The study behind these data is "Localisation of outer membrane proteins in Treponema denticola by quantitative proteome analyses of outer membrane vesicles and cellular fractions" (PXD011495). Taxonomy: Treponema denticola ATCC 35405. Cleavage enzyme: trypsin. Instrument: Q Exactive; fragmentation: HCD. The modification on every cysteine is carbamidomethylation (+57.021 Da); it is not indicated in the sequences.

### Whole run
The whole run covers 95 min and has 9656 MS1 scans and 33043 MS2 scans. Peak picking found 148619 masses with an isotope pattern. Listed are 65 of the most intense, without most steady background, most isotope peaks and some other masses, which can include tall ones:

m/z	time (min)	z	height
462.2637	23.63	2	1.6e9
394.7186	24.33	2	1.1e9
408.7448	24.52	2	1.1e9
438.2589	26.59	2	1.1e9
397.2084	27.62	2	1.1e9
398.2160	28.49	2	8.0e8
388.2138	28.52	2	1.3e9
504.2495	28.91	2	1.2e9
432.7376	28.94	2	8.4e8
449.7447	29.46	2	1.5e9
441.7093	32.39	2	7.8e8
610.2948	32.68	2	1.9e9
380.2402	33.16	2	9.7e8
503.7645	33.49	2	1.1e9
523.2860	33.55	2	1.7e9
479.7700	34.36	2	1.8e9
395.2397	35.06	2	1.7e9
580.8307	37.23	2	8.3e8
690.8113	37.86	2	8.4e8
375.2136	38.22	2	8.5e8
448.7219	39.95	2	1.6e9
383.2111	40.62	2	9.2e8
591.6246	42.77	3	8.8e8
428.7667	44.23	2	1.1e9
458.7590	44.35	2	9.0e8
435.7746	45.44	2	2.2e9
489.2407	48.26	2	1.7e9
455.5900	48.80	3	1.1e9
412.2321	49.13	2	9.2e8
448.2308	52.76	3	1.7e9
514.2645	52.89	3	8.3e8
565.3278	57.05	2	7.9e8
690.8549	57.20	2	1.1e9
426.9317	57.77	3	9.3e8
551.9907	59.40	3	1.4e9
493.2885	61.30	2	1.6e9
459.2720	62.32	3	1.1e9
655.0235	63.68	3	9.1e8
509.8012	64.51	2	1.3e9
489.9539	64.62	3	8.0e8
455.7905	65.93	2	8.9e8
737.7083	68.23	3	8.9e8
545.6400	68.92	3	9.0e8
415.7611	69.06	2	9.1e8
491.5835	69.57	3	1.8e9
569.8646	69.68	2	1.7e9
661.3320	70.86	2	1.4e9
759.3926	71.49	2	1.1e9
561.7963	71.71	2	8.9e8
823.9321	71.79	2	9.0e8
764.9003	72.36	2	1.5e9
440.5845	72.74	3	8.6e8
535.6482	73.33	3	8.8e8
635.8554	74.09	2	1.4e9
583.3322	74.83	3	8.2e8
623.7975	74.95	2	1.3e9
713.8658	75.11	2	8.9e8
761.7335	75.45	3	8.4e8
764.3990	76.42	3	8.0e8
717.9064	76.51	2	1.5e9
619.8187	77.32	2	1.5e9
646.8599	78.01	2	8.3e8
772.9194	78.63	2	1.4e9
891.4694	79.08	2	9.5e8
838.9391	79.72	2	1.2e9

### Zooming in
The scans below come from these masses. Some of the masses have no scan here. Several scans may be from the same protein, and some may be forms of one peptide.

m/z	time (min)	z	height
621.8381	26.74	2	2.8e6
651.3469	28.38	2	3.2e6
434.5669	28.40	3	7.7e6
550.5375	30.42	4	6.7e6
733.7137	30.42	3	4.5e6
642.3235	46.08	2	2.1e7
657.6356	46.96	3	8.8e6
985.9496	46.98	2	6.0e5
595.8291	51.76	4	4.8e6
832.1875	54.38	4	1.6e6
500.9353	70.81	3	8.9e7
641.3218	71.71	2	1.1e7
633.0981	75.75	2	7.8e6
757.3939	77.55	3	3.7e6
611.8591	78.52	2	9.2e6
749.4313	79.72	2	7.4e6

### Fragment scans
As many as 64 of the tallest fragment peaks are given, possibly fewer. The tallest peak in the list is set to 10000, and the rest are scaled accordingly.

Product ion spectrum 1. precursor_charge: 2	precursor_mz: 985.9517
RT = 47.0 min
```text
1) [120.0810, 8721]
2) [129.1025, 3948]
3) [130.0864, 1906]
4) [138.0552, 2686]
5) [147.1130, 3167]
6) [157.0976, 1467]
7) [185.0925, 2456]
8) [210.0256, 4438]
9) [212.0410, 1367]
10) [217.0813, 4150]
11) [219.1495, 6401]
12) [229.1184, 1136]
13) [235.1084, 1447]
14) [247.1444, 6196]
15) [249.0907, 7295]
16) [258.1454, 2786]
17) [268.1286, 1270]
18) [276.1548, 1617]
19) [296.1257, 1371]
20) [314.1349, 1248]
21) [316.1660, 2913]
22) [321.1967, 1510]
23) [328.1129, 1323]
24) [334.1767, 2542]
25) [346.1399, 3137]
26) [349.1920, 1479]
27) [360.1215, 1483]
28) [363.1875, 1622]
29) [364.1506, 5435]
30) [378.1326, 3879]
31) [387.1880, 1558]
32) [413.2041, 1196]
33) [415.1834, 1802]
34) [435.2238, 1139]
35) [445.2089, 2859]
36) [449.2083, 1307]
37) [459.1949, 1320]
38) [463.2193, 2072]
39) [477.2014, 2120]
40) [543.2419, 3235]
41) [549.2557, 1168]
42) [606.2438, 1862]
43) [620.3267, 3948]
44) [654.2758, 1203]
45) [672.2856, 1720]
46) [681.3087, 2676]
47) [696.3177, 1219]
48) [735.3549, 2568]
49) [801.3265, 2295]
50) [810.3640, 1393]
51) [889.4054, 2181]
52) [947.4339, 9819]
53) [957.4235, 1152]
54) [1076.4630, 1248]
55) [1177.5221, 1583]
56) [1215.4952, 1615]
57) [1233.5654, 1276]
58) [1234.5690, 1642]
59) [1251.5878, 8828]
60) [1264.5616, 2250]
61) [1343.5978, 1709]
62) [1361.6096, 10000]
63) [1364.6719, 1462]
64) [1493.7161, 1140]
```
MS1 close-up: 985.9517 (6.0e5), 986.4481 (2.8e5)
Likeliest peptide: VFSEFPSTEPDDSKEEK - 0.99
Source protein: Outer membrane lipoprotein BamD-like domain-containing protein (TDE_1498, Q73ML0)
Marked peaks: 120.0810 -> imm(F), 129.1025 -> y1-H2O, 130.0864 -> y1-NH3, 147.1130 -> y1, 157.0976 -> int. PS-CO, 185.0925 -> int. PS, 217.0813 -> int. SE, 219.1495 -> a2, 235.1084 -> int. FS, 247.1444 -> b2, 258.1454 -> y2-H2O, 276.1548 -> y2, 316.1660 -> b3-H2O, 328.1129 -> int. PDD, 334.1767 -> b3, 346.1399 -> int. FSE-H2O, 364.1506 -> int. FSE, 387.1880 -> y3-H2O, 415.1834 -> int. PSTE, 435.2238 -> a4, 445.2089 -> b4-H2O, 463.2193 -> b4, 543.2419 -> int. PDDSK, 620.3267 -> y5, 672.2856 -> int. PDDSKE, 681.3087 -> y12²⁺, 735.3549 -> y6, 810.3640 -> y14-H2O²⁺, 947.4339 -> y8, 1177.5221 -> y10, 1264.5616 -> y11, 1343.5978 -> y12-H2O, 1361.6096 -> y12

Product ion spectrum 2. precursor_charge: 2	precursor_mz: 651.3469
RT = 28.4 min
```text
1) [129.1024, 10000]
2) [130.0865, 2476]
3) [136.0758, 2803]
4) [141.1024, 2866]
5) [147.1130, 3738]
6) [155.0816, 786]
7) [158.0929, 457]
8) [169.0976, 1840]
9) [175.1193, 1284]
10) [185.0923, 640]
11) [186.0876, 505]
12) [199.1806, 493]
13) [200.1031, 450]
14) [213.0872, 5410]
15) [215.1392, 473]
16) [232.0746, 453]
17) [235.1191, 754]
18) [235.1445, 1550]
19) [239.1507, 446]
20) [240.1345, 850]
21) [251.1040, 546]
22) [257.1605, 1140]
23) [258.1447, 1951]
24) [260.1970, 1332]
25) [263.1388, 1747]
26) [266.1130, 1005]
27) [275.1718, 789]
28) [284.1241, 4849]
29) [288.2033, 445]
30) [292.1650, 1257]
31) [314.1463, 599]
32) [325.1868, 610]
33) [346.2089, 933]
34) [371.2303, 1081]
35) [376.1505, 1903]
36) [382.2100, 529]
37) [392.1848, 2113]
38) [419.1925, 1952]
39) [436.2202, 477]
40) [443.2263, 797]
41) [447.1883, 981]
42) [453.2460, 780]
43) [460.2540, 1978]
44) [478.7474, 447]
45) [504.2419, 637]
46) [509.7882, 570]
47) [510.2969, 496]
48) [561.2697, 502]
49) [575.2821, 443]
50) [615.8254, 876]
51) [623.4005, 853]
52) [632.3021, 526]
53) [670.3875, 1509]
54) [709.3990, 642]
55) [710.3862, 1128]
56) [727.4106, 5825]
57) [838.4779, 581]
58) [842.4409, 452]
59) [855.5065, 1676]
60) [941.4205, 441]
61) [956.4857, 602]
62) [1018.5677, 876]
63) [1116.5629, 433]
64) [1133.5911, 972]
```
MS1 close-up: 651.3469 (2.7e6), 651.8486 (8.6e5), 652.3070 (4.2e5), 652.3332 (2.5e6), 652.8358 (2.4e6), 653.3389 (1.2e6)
Likeliest peptide: APDYKGPINAQK - 0.99
Source protein: Outer membrane lipoprotein BamD-like domain-containing protein (TDE_1498, Q73ML0)
Marked peaks: 129.1024 -> y1-H2O, 130.0865 -> y1-NH3, 136.0758 -> imm(Y), 141.1024 -> a2, 147.1130 -> y1, 155.0816 -> int. GP, 158.0929 -> int. NA-CO, 169.0976 -> b2, 185.0923 -> int. PD-CO, 186.0876 -> int. NA, 200.1031 -> int. AQ, 213.0872 -> int. PD, 257.1605 -> y2-H2O, 258.1447 -> y2-NH3, 266.1130 -> b3-H2O, 275.1718 -> y2, 284.1241 -> b3, 292.1650 -> int. YK, 314.1463 -> int. NAQ, 325.1868 -> int. PIN, 346.2089 -> y3, 376.1505 -> int. PDY, 382.2100 -> int. GPIN, 419.1925 -> a4, 443.2263 -> y4-NH3, 447.1883 -> b4, 460.2540 -> y4, 478.7474 -> b9²⁺, 504.2419 -> int. PDYK, 509.7882 -> y9²⁺, 561.2697 -> int. PDYKG, 575.2821 -> b5, 615.8254 -> y11²⁺, 632.3021 -> b6, 670.3875 -> y6, 710.3862 -> y7-NH3, 727.4106 -> y7, 838.4779 -> y8-NH3, 842.4409 -> b8, 855.5065 -> y8, 956.4857 -> b9, 1018.5677 -> y9, 1116.5629 -> y10-NH3, 1133.5911 -> y10

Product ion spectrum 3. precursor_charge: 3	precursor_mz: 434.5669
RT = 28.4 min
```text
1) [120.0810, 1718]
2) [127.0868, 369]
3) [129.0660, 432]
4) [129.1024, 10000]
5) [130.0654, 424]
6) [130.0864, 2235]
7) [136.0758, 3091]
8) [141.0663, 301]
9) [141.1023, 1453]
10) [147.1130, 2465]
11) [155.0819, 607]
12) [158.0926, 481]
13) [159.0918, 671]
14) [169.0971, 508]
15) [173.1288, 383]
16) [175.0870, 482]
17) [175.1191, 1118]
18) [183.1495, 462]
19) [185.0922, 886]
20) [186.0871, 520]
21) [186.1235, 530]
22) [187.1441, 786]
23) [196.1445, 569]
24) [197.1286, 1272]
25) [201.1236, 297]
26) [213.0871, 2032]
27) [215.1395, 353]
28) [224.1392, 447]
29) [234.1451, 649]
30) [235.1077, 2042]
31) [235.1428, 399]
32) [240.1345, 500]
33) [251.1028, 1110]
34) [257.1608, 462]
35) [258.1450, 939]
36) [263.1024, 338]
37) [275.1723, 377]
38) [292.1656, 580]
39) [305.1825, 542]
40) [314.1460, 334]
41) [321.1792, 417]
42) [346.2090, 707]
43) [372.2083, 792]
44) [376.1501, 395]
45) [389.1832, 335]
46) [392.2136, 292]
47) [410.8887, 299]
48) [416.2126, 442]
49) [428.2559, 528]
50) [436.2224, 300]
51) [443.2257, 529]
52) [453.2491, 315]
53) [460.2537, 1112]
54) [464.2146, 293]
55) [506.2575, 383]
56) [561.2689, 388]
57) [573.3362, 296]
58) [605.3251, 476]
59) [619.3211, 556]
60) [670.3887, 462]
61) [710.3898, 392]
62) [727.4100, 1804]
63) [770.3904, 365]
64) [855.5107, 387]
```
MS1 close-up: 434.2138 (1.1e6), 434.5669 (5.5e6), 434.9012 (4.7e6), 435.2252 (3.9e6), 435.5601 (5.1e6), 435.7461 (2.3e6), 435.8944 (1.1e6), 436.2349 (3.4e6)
The same neutral mass as scan 2, in a different charge state and at about the same time. The peaks in common include scan 2's b2, y1, y2, y3, y4, y6, y7 and y8.
Likeliest peptide: APDYKGPINAQK - 0.99
Source protein: Outer membrane lipoprotein BamD-like domain-containing protein (TDE_1498, Q73ML0)
Marked peaks: 129.1024 -> y1-H2O, 130.0864 -> y1-NH3, 136.0758 -> imm(Y), 141.1023 -> a2, 147.1130 -> y1, 169.0971 -> b2, 257.1608 -> y2-H2O, 258.1450 -> y2-NH3, 275.1723 -> y2, 314.1460 -> int. NAQ, 346.2090 -> y3, 376.1501 -> int. PDY, 410.8887 -> y11³⁺, 428.2559 -> y8²⁺, 443.2257 -> y4-NH3, 460.2537 -> y4, 464.2146 -> int. DYKG, 561.2689 -> int. PDYKG, 573.3362 -> y5, 670.3887 -> y6, 710.3898 -> y7-NH3, 727.4100 -> y7, 855.5107 -> y8

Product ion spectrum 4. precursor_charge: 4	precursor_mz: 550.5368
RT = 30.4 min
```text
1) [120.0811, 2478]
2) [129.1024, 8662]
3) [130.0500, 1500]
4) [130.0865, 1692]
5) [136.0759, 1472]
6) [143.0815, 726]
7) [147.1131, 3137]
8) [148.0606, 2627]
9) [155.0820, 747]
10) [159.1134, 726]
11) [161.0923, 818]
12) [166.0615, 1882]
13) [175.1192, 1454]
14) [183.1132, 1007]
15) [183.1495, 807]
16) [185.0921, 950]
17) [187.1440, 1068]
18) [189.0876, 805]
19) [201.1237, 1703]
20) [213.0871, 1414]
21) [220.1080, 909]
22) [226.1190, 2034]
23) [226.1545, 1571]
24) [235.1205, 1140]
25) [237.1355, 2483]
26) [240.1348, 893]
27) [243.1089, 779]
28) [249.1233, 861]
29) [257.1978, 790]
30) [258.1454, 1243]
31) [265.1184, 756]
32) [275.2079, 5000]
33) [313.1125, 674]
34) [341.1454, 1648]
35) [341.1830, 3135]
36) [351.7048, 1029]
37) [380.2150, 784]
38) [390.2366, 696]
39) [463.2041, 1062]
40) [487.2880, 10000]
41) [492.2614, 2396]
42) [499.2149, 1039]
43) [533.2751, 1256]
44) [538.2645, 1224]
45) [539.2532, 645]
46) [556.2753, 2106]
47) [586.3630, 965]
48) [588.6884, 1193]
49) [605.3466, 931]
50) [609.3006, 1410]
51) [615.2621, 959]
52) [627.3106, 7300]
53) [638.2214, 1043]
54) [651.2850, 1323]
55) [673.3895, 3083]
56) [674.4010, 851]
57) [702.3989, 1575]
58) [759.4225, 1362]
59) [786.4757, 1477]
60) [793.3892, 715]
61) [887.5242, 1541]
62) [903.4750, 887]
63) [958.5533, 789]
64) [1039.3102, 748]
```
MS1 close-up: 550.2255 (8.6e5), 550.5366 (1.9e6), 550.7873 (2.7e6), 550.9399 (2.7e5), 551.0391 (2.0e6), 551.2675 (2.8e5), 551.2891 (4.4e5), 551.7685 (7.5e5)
Likeliest peptide: KPQDSAPSTSNQATISVPDKK - 0.99
Source protein: Outer membrane lipoprotein BamD-like domain-containing protein (TDE_1498, Q73ML0)
Marked peaks: 129.1024 -> y1-H2O, 130.0865 -> y1-NH3, 147.1131 -> y1, 161.0923 -> int. ST-CO, 183.1132 -> int. IS-H2O, 185.0921 -> int. PS, 189.0876 -> int. ST, 201.1237 -> int. IS, 213.0871 -> int. PD, 226.1190 -> b4-H2O²⁺, 226.1545 -> b2, 235.1205 -> b4²⁺, 243.1089 -> int. NQ, 257.1978 -> y2-H2O, 275.2079 -> y2, 341.1454 -> int. PQD, 341.1830 -> int. PDK, 390.2366 -> y3, 487.2880 -> y4, 499.2149 -> int. PQDSA, 538.2645 -> b5-H2O, 539.2532 -> b5-NH3, 556.2753 -> b5, 586.3630 -> y5, 609.3006 -> b6-H2O, 627.3106 -> b6, 673.3895 -> y6, 786.4757 -> y7, 793.3892 -> b8-H2O, 887.5242 -> y8, 958.5533 -> y9

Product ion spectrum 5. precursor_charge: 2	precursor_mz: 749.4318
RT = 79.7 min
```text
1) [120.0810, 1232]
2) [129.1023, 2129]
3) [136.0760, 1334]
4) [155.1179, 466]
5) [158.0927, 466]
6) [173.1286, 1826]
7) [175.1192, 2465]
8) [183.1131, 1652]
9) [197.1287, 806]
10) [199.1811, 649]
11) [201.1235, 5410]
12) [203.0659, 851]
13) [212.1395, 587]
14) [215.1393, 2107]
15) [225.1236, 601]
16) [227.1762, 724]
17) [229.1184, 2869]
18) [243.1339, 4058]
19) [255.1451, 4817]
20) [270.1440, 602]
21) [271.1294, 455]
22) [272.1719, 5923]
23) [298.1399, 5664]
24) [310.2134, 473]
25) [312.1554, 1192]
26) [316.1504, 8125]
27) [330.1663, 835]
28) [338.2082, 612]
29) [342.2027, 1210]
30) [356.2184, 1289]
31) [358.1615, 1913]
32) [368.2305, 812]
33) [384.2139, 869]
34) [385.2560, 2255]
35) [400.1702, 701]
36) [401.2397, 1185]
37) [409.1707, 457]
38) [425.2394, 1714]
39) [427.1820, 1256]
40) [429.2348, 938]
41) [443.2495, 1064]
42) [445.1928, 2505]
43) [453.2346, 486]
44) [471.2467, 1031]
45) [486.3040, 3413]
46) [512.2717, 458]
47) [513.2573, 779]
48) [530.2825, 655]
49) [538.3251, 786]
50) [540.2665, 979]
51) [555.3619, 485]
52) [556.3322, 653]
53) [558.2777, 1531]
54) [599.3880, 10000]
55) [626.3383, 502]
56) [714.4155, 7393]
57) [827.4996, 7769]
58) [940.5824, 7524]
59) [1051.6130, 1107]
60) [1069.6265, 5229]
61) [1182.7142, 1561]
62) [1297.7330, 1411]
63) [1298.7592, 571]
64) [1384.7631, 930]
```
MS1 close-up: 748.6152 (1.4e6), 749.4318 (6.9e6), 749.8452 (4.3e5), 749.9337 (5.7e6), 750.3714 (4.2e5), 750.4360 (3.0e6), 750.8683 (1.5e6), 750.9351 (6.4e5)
Likeliest peptide: LSDLELLDITLPR - 0.99
Source protein: Uncharacterized protein (TDE_0515, Q73QC8)
Marked peaks: 158.0927 -> y1-NH3, 173.1286 -> a2, 175.1192 -> y1, 183.1131 -> b2-H2O, 197.1287 -> int. IT-H2O, 199.1811 -> int. LL-CO, 201.1235 -> b2, 203.0659 -> int. SD, 215.1393 -> int. IT, 225.1236 -> int. LE-H2O, 227.1762 -> int. LL, 229.1184 -> int. DL, 243.1339 -> int. LE, 255.1451 -> y2-NH3, 272.1719 -> y2, 298.1399 -> b3-H2O, 312.1554 -> int. DIT-H2O, 316.1504 -> b3, 330.1663 -> int. DIT, 338.2082 -> int. LEL-H2O, 342.2027 -> int. LLD, 356.2184 -> int. LEL, 358.1615 -> int. DLE, 368.2305 -> y3-NH3, 385.2560 -> y3, 401.2397 -> a4, 429.2348 -> b4, 443.2495 -> int. LDIT, 445.1928 -> int. SDLE, 471.2467 -> int. DLEL, 486.3040 -> y4, 530.2825 -> a5, 540.2665 -> b5-H2O, 558.2777 -> b5, 599.3880 -> y5, 714.4155 -> y6, 827.4996 -> y7, 940.5824 -> y8, 1051.6130 -> y9-H2O, 1069.6265 -> y9, 1182.7142 -> y10, 1297.7330 -> y11, 1384.7631 -> y12

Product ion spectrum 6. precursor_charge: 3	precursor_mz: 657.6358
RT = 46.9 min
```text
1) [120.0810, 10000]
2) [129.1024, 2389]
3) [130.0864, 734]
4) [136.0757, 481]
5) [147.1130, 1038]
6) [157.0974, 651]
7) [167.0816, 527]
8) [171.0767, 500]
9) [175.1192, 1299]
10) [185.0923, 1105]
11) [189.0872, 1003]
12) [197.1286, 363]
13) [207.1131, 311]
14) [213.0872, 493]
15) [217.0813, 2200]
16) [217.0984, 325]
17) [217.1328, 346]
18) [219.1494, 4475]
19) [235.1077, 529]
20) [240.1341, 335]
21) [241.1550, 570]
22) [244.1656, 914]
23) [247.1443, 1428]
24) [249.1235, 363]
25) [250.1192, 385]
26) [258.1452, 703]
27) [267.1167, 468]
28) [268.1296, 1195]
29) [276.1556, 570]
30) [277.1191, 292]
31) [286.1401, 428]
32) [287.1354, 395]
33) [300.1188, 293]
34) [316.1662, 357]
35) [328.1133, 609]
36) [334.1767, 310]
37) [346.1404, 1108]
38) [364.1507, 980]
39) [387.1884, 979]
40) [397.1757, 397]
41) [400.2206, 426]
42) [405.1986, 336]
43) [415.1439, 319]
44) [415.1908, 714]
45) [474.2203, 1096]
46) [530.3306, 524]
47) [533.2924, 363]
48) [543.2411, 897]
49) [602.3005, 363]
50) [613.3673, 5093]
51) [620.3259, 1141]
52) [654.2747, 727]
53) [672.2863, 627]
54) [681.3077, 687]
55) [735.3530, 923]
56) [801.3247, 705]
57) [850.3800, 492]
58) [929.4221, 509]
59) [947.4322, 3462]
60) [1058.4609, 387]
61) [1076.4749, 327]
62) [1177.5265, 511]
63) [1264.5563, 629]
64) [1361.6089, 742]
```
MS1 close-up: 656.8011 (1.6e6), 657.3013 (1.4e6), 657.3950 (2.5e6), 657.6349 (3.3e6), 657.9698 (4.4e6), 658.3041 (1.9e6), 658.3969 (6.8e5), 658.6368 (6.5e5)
The same neutral mass as scan 1, at another charge and at about the same time. The peaks in common include that scan's y2, y5, y6, y8, y10, y11, y12 and y12²⁺.
Likeliest peptide: VFSEFPSTEPDDSKEEK - 0.99
Source protein: Outer membrane lipoprotein BamD-like domain-containing protein (TDE_1498, Q73ML0)
Marked peaks: 120.0810 -> imm(F), 129.1024 -> y1-H2O, 130.0864 -> y1-NH3, 147.1130 -> y1, 157.0974 -> int. PS-CO, 167.0816 -> int. PS-H2O, 171.0767 -> int. ST-H2O, 185.0923 -> int. PS, 189.0872 -> int. ST, 207.1131 -> int. FS-CO, 213.0872 -> int. PD, 217.0813 -> int. SE, 217.0984 -> int. FS-H2O, 219.1494 -> a2, 235.1077 -> int. FS, 247.1443 -> b2, 249.1235 -> int. EF-CO, 258.1452 -> y2-H2O, 268.1296 -> int. PST-H2O, 276.1556 -> y2, 277.1191 -> int. EF, 286.1401 -> int. PST, 316.1662 -> b3-H2O, 328.1133 -> int. PDD, 334.1767 -> b3, 346.1404 -> int. FSE-H2O, 364.1507 -> int. FSE, 387.1884 -> y3-H2O, 405.1986 -> y3, 415.1439 -> int. PDDS, 474.2203 -> y8²⁺, 533.2924 -> y4, 543.2411 -> int. PDDSK, 620.3259 -> y5, 672.2863 -> int. PDDSKE, 681.3077 -> y12²⁺, 735.3530 -> y6, 850.3800 -> y7, 929.4221 -> y8-H2O, 947.4322 -> y8, 1058.4609 -> y9-H2O, 1076.4749 -> y9, 1177.5265 -> y10, 1264.5563 -> y11, 1361.6089 -> y12

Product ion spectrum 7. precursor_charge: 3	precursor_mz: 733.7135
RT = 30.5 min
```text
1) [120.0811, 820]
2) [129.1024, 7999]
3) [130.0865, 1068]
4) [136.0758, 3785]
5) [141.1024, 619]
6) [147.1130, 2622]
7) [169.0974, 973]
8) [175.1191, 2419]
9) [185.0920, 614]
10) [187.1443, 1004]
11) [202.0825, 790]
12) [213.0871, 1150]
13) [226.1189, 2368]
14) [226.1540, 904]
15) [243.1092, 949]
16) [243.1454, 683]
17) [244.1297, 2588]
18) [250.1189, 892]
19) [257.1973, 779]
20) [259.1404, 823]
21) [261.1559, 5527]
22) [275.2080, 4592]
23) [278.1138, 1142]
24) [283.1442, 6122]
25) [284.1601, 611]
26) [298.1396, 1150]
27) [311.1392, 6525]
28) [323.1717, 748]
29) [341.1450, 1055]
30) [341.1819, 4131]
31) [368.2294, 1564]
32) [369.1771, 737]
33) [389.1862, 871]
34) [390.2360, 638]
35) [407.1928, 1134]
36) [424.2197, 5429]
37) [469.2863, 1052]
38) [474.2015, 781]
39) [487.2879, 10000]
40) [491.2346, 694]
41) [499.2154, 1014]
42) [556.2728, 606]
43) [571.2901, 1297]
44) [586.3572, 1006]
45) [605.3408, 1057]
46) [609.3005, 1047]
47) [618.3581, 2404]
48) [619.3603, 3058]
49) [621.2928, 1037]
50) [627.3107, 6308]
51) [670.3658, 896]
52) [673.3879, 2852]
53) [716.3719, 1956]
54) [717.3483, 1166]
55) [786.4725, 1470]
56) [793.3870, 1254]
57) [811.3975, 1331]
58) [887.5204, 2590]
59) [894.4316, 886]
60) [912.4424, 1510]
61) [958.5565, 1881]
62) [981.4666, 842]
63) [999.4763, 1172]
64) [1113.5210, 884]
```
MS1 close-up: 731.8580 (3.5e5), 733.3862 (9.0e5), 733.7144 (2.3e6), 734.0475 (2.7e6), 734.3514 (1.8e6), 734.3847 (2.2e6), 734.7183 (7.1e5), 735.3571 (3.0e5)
The same neutral mass as scan 4, at another charge and at about the same time. The peaks in common include scan 4's y2, y3, y4, y5, y6, y7, y8 and y9.
Likeliest peptide: KPQDSAPSTSNQATISVPDKK - 0.99
Source protein: Outer membrane lipoprotein BamD-like domain-containing protein (TDE_1498, Q73ML0)
Marked peaks: 129.1024 -> y1-H2O, 130.0865 -> y1-NH3, 147.1130 -> y1, 169.0974 -> b3-NH3²⁺, 185.0920 -> int. PS, 202.0825 -> int. SN, 213.0871 -> int. PD, 226.1189 -> b4-H2O²⁺, 226.1540 -> b2, 243.1092 -> int. NQ, 244.1297 -> int. DK, 257.1973 -> y2-H2O, 275.2080 -> y2, 284.1601 -> int. SVP, 341.1450 -> int. PQD, 341.1819 -> int. PDK, 390.2360 -> y3, 487.2879 -> y4, 491.2346 -> b10-H2O²⁺, 499.2154 -> int. PQDSA, 556.2728 -> b5, 586.3572 -> y5, 609.3005 -> b6-H2O, 621.2928 -> b12²⁺, 627.3107 -> b6, 673.3879 -> y6, 786.4725 -> y7, 793.3870 -> b8-H2O, 811.3975 -> b8, 887.5204 -> y8, 894.4316 -> b9-H2O, 912.4424 -> b9, 958.5565 -> y9, 981.4666 -> b10-H2O, 999.4763 -> b10, 1113.5210 -> b11

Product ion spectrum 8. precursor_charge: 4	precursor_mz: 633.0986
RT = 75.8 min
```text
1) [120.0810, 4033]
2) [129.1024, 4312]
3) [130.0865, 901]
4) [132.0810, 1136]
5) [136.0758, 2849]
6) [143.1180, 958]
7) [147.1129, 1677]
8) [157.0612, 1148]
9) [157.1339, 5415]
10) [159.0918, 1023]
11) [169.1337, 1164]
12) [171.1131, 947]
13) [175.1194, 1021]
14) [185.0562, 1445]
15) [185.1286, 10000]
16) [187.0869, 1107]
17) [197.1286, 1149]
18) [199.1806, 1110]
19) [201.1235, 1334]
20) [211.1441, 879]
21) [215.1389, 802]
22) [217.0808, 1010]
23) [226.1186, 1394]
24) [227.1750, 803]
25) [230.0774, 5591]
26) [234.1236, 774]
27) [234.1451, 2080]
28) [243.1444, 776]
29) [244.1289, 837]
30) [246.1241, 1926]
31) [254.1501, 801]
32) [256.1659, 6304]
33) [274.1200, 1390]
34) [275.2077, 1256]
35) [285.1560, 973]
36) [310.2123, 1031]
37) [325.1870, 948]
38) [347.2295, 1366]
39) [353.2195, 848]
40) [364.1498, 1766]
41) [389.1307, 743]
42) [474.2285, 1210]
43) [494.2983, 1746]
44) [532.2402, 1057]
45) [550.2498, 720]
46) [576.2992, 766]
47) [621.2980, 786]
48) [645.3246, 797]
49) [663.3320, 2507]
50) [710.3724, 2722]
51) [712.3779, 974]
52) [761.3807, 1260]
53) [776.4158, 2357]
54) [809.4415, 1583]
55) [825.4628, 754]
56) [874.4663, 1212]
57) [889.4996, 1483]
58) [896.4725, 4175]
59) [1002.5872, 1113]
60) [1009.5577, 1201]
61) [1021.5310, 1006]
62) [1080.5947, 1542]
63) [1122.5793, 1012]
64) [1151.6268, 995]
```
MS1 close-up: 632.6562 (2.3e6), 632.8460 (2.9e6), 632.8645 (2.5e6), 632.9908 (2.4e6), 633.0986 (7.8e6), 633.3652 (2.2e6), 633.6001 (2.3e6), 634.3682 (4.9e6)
Likeliest peptide: SWNKPVLLDTGSDILIISGEDKK at M+1 - 0.90
Source protein: Uncharacterized protein (TDE_0515, Q73QC8)
Marked peaks: 129.1024 -> y1-H2O, 130.0865 -> y1-NH3, 147.1129 -> y1, 159.0918 -> imm(W), 246.1241 -> a2, 274.1200 -> b2, 275.2077 -> y2, 576.2992 -> y5, 645.3246 -> y6-H2O, 663.3320 -> y6, 712.3779 -> b6, 776.4158 -> y7, 825.4628 -> b7, 889.4996 -> y8, 1002.5872 -> y9

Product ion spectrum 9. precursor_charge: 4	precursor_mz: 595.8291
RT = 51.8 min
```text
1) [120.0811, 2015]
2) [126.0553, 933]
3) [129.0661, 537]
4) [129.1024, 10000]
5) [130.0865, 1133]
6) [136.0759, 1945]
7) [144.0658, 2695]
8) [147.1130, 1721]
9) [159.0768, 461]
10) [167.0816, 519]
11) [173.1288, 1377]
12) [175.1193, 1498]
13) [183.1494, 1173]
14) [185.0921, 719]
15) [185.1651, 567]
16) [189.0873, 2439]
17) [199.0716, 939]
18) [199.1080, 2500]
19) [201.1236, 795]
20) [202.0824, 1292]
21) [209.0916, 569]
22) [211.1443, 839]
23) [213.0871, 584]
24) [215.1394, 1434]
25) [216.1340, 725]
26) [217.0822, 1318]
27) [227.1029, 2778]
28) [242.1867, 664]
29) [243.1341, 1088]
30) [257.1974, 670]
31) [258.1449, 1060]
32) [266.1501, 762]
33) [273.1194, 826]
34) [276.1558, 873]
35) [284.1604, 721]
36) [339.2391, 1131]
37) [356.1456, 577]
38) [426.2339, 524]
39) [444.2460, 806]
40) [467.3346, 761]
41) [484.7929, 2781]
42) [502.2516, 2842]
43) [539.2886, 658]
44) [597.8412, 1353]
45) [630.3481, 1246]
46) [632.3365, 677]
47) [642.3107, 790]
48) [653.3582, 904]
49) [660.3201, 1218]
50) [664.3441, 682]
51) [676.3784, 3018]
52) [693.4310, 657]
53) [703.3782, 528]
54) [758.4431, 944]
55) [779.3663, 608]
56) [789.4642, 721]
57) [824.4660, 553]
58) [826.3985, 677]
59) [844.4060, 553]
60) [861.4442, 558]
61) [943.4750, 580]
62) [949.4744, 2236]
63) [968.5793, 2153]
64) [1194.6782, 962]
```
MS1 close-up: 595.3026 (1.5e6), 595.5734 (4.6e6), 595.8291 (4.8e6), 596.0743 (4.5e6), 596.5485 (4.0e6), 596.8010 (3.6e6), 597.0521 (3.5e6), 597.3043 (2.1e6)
Likeliest peptide: DTDSKLPSVIEPEPLKKPEEK at M+1 - 0.90
Source protein: Outer membrane lipoprotein BamD-like domain-containing protein (TDE_1498, Q73ML0)
Marked peaks: 129.1024 -> y1-H2O, 130.0865 -> y1-NH3, 147.1130 -> y1, 189.0873 -> a2, 199.0716 -> b2-H2O, 217.0822 -> b2, 258.1449 -> y2-H2O, 266.1501 -> int. PSV-H2O, 276.1558 -> y2, 284.1604 -> int. PSV, 339.2391 -> int. KLP, 356.1456 -> int. EPE, 444.2460 -> int. DSKL, 467.3346 -> int. PLKK, 484.7929 -> y8²⁺, 502.2516 -> y4, 597.8412 -> y10²⁺, 630.3481 -> y5, 642.3107 -> b6-H2O, 653.3582 -> y11-H2O²⁺, 660.3201 -> b6, 693.4310 -> int. PEPLKK, 758.4431 -> y6, 826.3985 -> b8-H2O, 844.4060 -> b8, 943.4750 -> b9, 968.5793 -> y8, 1194.6782 -> y10

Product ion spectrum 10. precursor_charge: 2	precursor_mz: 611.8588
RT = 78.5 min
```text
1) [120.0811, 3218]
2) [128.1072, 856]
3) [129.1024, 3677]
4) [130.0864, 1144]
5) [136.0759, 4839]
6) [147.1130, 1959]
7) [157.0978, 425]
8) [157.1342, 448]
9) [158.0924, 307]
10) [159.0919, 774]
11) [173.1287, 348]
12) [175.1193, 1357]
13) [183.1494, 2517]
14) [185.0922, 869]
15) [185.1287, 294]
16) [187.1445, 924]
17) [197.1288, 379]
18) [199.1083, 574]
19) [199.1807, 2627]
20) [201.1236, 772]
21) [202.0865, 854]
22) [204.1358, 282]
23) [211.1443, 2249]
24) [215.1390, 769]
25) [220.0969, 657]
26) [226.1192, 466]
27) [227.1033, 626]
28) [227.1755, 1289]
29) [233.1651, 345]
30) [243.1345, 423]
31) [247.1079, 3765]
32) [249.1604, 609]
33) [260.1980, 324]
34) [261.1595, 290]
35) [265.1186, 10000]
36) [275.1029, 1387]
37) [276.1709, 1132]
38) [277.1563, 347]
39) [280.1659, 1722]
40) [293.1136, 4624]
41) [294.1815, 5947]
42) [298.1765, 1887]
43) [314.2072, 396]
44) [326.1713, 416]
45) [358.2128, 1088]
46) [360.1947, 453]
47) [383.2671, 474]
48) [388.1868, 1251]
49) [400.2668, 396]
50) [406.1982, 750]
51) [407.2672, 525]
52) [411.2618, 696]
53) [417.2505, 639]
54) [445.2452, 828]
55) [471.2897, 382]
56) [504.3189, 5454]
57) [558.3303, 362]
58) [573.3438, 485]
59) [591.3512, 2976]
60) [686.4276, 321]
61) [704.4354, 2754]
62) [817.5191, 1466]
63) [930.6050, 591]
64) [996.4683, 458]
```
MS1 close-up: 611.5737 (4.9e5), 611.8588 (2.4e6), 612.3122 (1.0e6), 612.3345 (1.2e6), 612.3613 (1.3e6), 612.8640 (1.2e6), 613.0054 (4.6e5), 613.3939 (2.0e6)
Likeliest peptide: EYLILSPIFK - 0.99
Source protein: Uncharacterized protein (TDE_0515, Q73QC8)
Marked peaks: 120.0811 -> imm(F), 129.1024 -> y1-H2O, 130.0864 -> y1-NH3, 136.0759 -> imm(Y), 147.1130 -> y1, 157.0978 -> int. SP-CO, 173.1287 -> int. LS-CO, 183.1494 -> int. PI-CO, 185.0922 -> int. SP, 199.1807 -> int. LI-CO, 201.1236 -> int. LS, 211.1443 -> int. PI, 227.1755 -> int. LI, 233.1651 -> int. IF-CO, 261.1595 -> int. IF, 265.1186 -> a2, 275.1029 -> b2-H2O, 276.1709 -> y2-H2O, 277.1563 -> y2-NH3, 280.1659 -> int. LSP-H2O, 293.1136 -> b2, 294.1815 -> y2, 298.1765 -> int. LSP, 314.2072 -> int. ILS, 358.2128 -> int. PIF, 388.1868 -> b3-H2O, 406.1982 -> b3, 407.2672 -> y3, 411.2618 -> int. ILSP, 445.2452 -> int. SPIF, 504.3189 -> y4, 573.3438 -> y5-H2O, 591.3512 -> y5, 686.4276 -> y6-H2O, 704.4354 -> y6, 817.5191 -> y7, 930.6050 -> y8

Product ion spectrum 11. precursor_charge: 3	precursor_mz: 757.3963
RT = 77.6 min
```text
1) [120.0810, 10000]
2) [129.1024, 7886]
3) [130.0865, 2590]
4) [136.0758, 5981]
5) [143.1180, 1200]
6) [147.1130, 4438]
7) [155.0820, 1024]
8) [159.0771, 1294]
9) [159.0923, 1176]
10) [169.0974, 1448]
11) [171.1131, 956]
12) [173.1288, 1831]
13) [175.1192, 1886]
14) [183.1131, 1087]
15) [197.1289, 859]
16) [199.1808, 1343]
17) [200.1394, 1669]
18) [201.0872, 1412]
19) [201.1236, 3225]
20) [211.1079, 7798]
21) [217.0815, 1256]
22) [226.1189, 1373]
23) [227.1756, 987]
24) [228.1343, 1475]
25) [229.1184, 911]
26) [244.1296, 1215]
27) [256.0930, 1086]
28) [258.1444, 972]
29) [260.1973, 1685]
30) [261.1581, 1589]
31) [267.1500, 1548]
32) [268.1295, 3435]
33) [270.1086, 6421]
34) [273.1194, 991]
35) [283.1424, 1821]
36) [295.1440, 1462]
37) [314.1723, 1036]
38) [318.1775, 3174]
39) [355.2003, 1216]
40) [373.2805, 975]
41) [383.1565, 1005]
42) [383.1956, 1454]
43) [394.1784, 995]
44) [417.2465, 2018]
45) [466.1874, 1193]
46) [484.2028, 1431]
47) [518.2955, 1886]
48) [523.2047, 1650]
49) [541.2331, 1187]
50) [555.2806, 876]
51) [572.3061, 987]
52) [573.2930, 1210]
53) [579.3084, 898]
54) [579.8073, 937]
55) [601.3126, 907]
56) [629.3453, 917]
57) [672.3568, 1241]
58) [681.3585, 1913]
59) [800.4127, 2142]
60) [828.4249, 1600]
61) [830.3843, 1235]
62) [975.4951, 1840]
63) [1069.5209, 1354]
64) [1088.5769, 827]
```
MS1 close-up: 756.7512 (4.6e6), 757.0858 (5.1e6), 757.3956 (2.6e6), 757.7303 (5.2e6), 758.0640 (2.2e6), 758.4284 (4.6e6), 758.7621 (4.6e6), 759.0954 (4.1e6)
Likeliest peptide: ISDKEVQPGDLLFFYTVGNK - 0.99
Source protein: NLP/P60 family protein (TDE_0941, Q73P58)
Marked peaks: 120.0810 -> imm(F), 129.1024 -> y1-H2O, 130.0865 -> y1-NH3, 136.0758 -> imm(Y), 147.1130 -> y1, 155.0820 -> int. PG, 173.1288 -> a2, 183.1131 -> b2-H2O, 199.1808 -> int. LL-CO, 200.1394 -> int. VQ-CO, 201.1236 -> b2, 211.1079 -> int. EV-H2O, 226.1189 -> int. QP, 227.1756 -> int. LL, 228.1343 -> int. VQ, 229.1184 -> int. EV, 244.1296 -> y2-NH3, 258.1444 -> int. KE, 261.1581 -> y2, 267.1500 -> int. FF-CO, 270.1086 -> int. PGD, 283.1424 -> int. QPG, 295.1440 -> int. FF, 318.1775 -> y3, 383.1956 -> int. PGDL, 417.2465 -> y4, 518.2955 -> y5, 555.2806 -> b5-H2O, 573.2930 -> b5, 672.3568 -> b6, 681.3585 -> y6, 800.4127 -> b7, 828.4249 -> y7, 975.4951 -> y8, 1069.5209 -> b10, 1088.5769 -> y9

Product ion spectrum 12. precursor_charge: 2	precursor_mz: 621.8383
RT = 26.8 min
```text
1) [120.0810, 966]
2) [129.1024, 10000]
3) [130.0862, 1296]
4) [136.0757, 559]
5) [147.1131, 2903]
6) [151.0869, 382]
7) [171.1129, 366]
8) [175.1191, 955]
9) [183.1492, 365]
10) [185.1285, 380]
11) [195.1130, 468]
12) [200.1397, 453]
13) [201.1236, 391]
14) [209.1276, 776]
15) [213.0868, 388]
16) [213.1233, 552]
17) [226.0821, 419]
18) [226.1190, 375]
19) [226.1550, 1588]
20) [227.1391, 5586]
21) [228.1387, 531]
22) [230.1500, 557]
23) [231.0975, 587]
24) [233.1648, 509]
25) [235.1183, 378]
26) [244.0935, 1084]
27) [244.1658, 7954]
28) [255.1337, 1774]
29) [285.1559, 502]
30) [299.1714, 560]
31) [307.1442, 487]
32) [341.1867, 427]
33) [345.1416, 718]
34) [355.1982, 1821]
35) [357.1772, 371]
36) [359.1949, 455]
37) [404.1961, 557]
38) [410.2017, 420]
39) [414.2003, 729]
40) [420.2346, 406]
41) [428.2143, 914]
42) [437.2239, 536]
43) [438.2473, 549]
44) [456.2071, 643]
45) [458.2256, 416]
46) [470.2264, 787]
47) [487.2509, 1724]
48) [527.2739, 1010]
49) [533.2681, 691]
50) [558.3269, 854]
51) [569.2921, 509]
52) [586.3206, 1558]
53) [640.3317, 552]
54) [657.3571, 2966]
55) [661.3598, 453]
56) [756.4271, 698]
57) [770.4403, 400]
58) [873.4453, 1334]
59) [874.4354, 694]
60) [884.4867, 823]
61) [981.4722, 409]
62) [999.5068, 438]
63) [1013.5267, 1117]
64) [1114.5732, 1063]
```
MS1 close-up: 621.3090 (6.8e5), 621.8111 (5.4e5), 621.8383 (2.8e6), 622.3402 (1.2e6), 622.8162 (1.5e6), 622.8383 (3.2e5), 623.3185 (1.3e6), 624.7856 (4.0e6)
Likeliest peptide: KTENIAVNEPK - 0.99
Source protein: Outer membrane lipoprotein BamD-like domain-containing protein (TDE_1498, Q73ML0)
Marked peaks: 129.1024 -> y1-H2O, 130.0862 -> y1-NH3, 147.1131 -> y1, 171.1129 -> int. AV, 185.1285 -> int. IA, 213.0868 -> int. TE-H2O, 213.1233 -> b2-NH3, 226.0821 -> int. EN-H2O, 226.1550 -> y2-H2O, 227.1391 -> y2-NH3, 230.1500 -> b2, 231.0975 -> int. TE, 244.0935 -> int. EN, 244.1658 -> y2, 285.1559 -> int. AVN, 299.1714 -> int. NIA, 345.1416 -> int. TEN, 355.1982 -> y3-H2O, 357.1772 -> int. ENI, 359.1949 -> b3, 414.2003 -> int. AVNE, 428.2143 -> int. ENIA, 456.2071 -> b4-NH3, 458.2256 -> int. TENI, 470.2264 -> y4-NH3, 487.2509 -> y4, 558.3269 -> a5, 569.2921 -> b5-NH3, 586.3206 -> b5, 640.3317 -> b6-NH3, 657.3571 -> b6, 756.4271 -> b7, 770.4403 -> y7, 884.4867 -> y8, 999.5068 -> b9, 1013.5267 -> y9, 1114.5732 -> y10

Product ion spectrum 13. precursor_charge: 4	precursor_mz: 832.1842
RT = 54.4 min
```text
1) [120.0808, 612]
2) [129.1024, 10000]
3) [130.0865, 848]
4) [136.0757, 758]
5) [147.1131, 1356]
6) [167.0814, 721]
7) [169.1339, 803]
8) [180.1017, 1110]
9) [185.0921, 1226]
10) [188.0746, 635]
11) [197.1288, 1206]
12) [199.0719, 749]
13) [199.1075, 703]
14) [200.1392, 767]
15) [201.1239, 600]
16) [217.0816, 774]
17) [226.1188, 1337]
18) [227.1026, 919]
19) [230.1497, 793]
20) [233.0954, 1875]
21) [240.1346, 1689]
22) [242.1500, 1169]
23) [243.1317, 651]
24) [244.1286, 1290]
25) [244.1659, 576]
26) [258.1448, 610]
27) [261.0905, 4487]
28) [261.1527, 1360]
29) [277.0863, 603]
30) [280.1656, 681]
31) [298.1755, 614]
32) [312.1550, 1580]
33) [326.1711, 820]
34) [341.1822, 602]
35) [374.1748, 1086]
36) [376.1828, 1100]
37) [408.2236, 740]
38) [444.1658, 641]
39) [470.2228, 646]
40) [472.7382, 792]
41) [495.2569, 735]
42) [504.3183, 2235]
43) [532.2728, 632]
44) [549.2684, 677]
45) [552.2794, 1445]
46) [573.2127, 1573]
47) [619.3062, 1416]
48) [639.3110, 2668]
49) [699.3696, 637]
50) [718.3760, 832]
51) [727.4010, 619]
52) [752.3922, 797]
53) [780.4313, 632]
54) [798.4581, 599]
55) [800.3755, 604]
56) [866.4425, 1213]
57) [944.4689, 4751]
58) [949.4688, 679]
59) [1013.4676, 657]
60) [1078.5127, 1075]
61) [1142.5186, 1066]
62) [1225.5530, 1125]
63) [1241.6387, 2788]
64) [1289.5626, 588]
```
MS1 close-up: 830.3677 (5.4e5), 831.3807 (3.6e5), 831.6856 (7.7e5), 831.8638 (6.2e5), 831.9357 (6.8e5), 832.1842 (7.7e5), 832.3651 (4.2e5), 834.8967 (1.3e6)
Likeliest peptide: ESLEKPVISSDKAPTAAETKPSIPEVSGVNDK at M+2 - 0.90
Source protein: Outer membrane lipoprotein BamD-like domain-containing protein (TDE_1498, Q73ML0)
Marked peaks: 129.1024 -> y1-H2O, 130.0865 -> y1-NH3, 147.1131 -> y1, 199.0719 -> b2-H2O, 217.0816 -> b2, 244.1286 -> y2-H2O, 280.1656 -> int. PSI-H2O, 298.1755 -> int. PSI, 312.1550 -> b3-H2O, 326.1711 -> int. PEV, 341.1822 -> int. APTA, 376.1828 -> y3, 470.2228 -> int. PTAAE, 472.7382 -> y9²⁺, 532.2728 -> y5, 619.3062 -> y6, 718.3760 -> y7, 944.4689 -> y9, 1241.6387 -> y12

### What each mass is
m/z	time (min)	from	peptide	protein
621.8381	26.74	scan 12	KTENIAVNEPK	Outer membrane lipoprotein BamD-like domain-containing protein (Q73ML0)
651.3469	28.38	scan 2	APDYKGPINAQK	Outer membrane lipoprotein BamD-like domain-containing protein (Q73ML0)
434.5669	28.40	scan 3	APDYKGPINAQK	Outer membrane lipoprotein BamD-like domain-containing protein (Q73ML0)
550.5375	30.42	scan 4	KPQDSAPSTSNQATISVPDKK	Outer membrane lipoprotein BamD-like domain-containing protein (Q73ML0)
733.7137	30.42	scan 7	KPQDSAPSTSNQATISVPDKK	Outer membrane lipoprotein BamD-like domain-containing protein (Q73ML0)
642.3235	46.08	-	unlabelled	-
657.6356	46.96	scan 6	VFSEFPSTEPDDSKEEK	Outer membrane lipoprotein BamD-like domain-containing protein (Q73ML0)
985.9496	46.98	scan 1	VFSEFPSTEPDDSKEEK	Outer membrane lipoprotein BamD-like domain-containing protein (Q73ML0)
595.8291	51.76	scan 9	DTDSKLPSVIEPEPLKKPEEK at M+1	Outer membrane lipoprotein BamD-like domain-containing protein (Q73ML0)
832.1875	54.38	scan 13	ESLEKPVISSDKAPTAAETKPSIPEVSGVNDK at M+2	Outer membrane lipoprotein BamD-like domain-containing protein (Q73ML0)
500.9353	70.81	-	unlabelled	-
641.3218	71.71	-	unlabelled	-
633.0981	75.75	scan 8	SWNKPVLLDTGSDILIISGEDKK at M+1	Uncharacterized protein (Q73QC8)
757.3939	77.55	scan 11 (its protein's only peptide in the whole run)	ISDKEVQPGDLLFFYTVGNK	NLP/P60 family protein (Q73P58) (rests on one peptide)
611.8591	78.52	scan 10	EYLILSPIFK	Uncharacterized protein (Q73QC8)
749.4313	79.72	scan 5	LSDLELLDITLPR	Uncharacterized protein (Q73QC8)

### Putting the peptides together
- Scans 1, 2, 3, 4, 6, 7, 9, 12 and 13: 6 peptides of Outer membrane lipoprotein BamD-like domain-containing protein (TDE_1498, Q73ML0). These scans cover residues 18-28, 102-143, 163-194, 211-227 and 321-332 of its 501 residues.
- Scans 5, 8 and 10: 3 peptides of Uncharacterized protein (TDE_0515, Q73QC8). These scans cover residues 74-96, 272-281 and 294-306 of its 337 residues.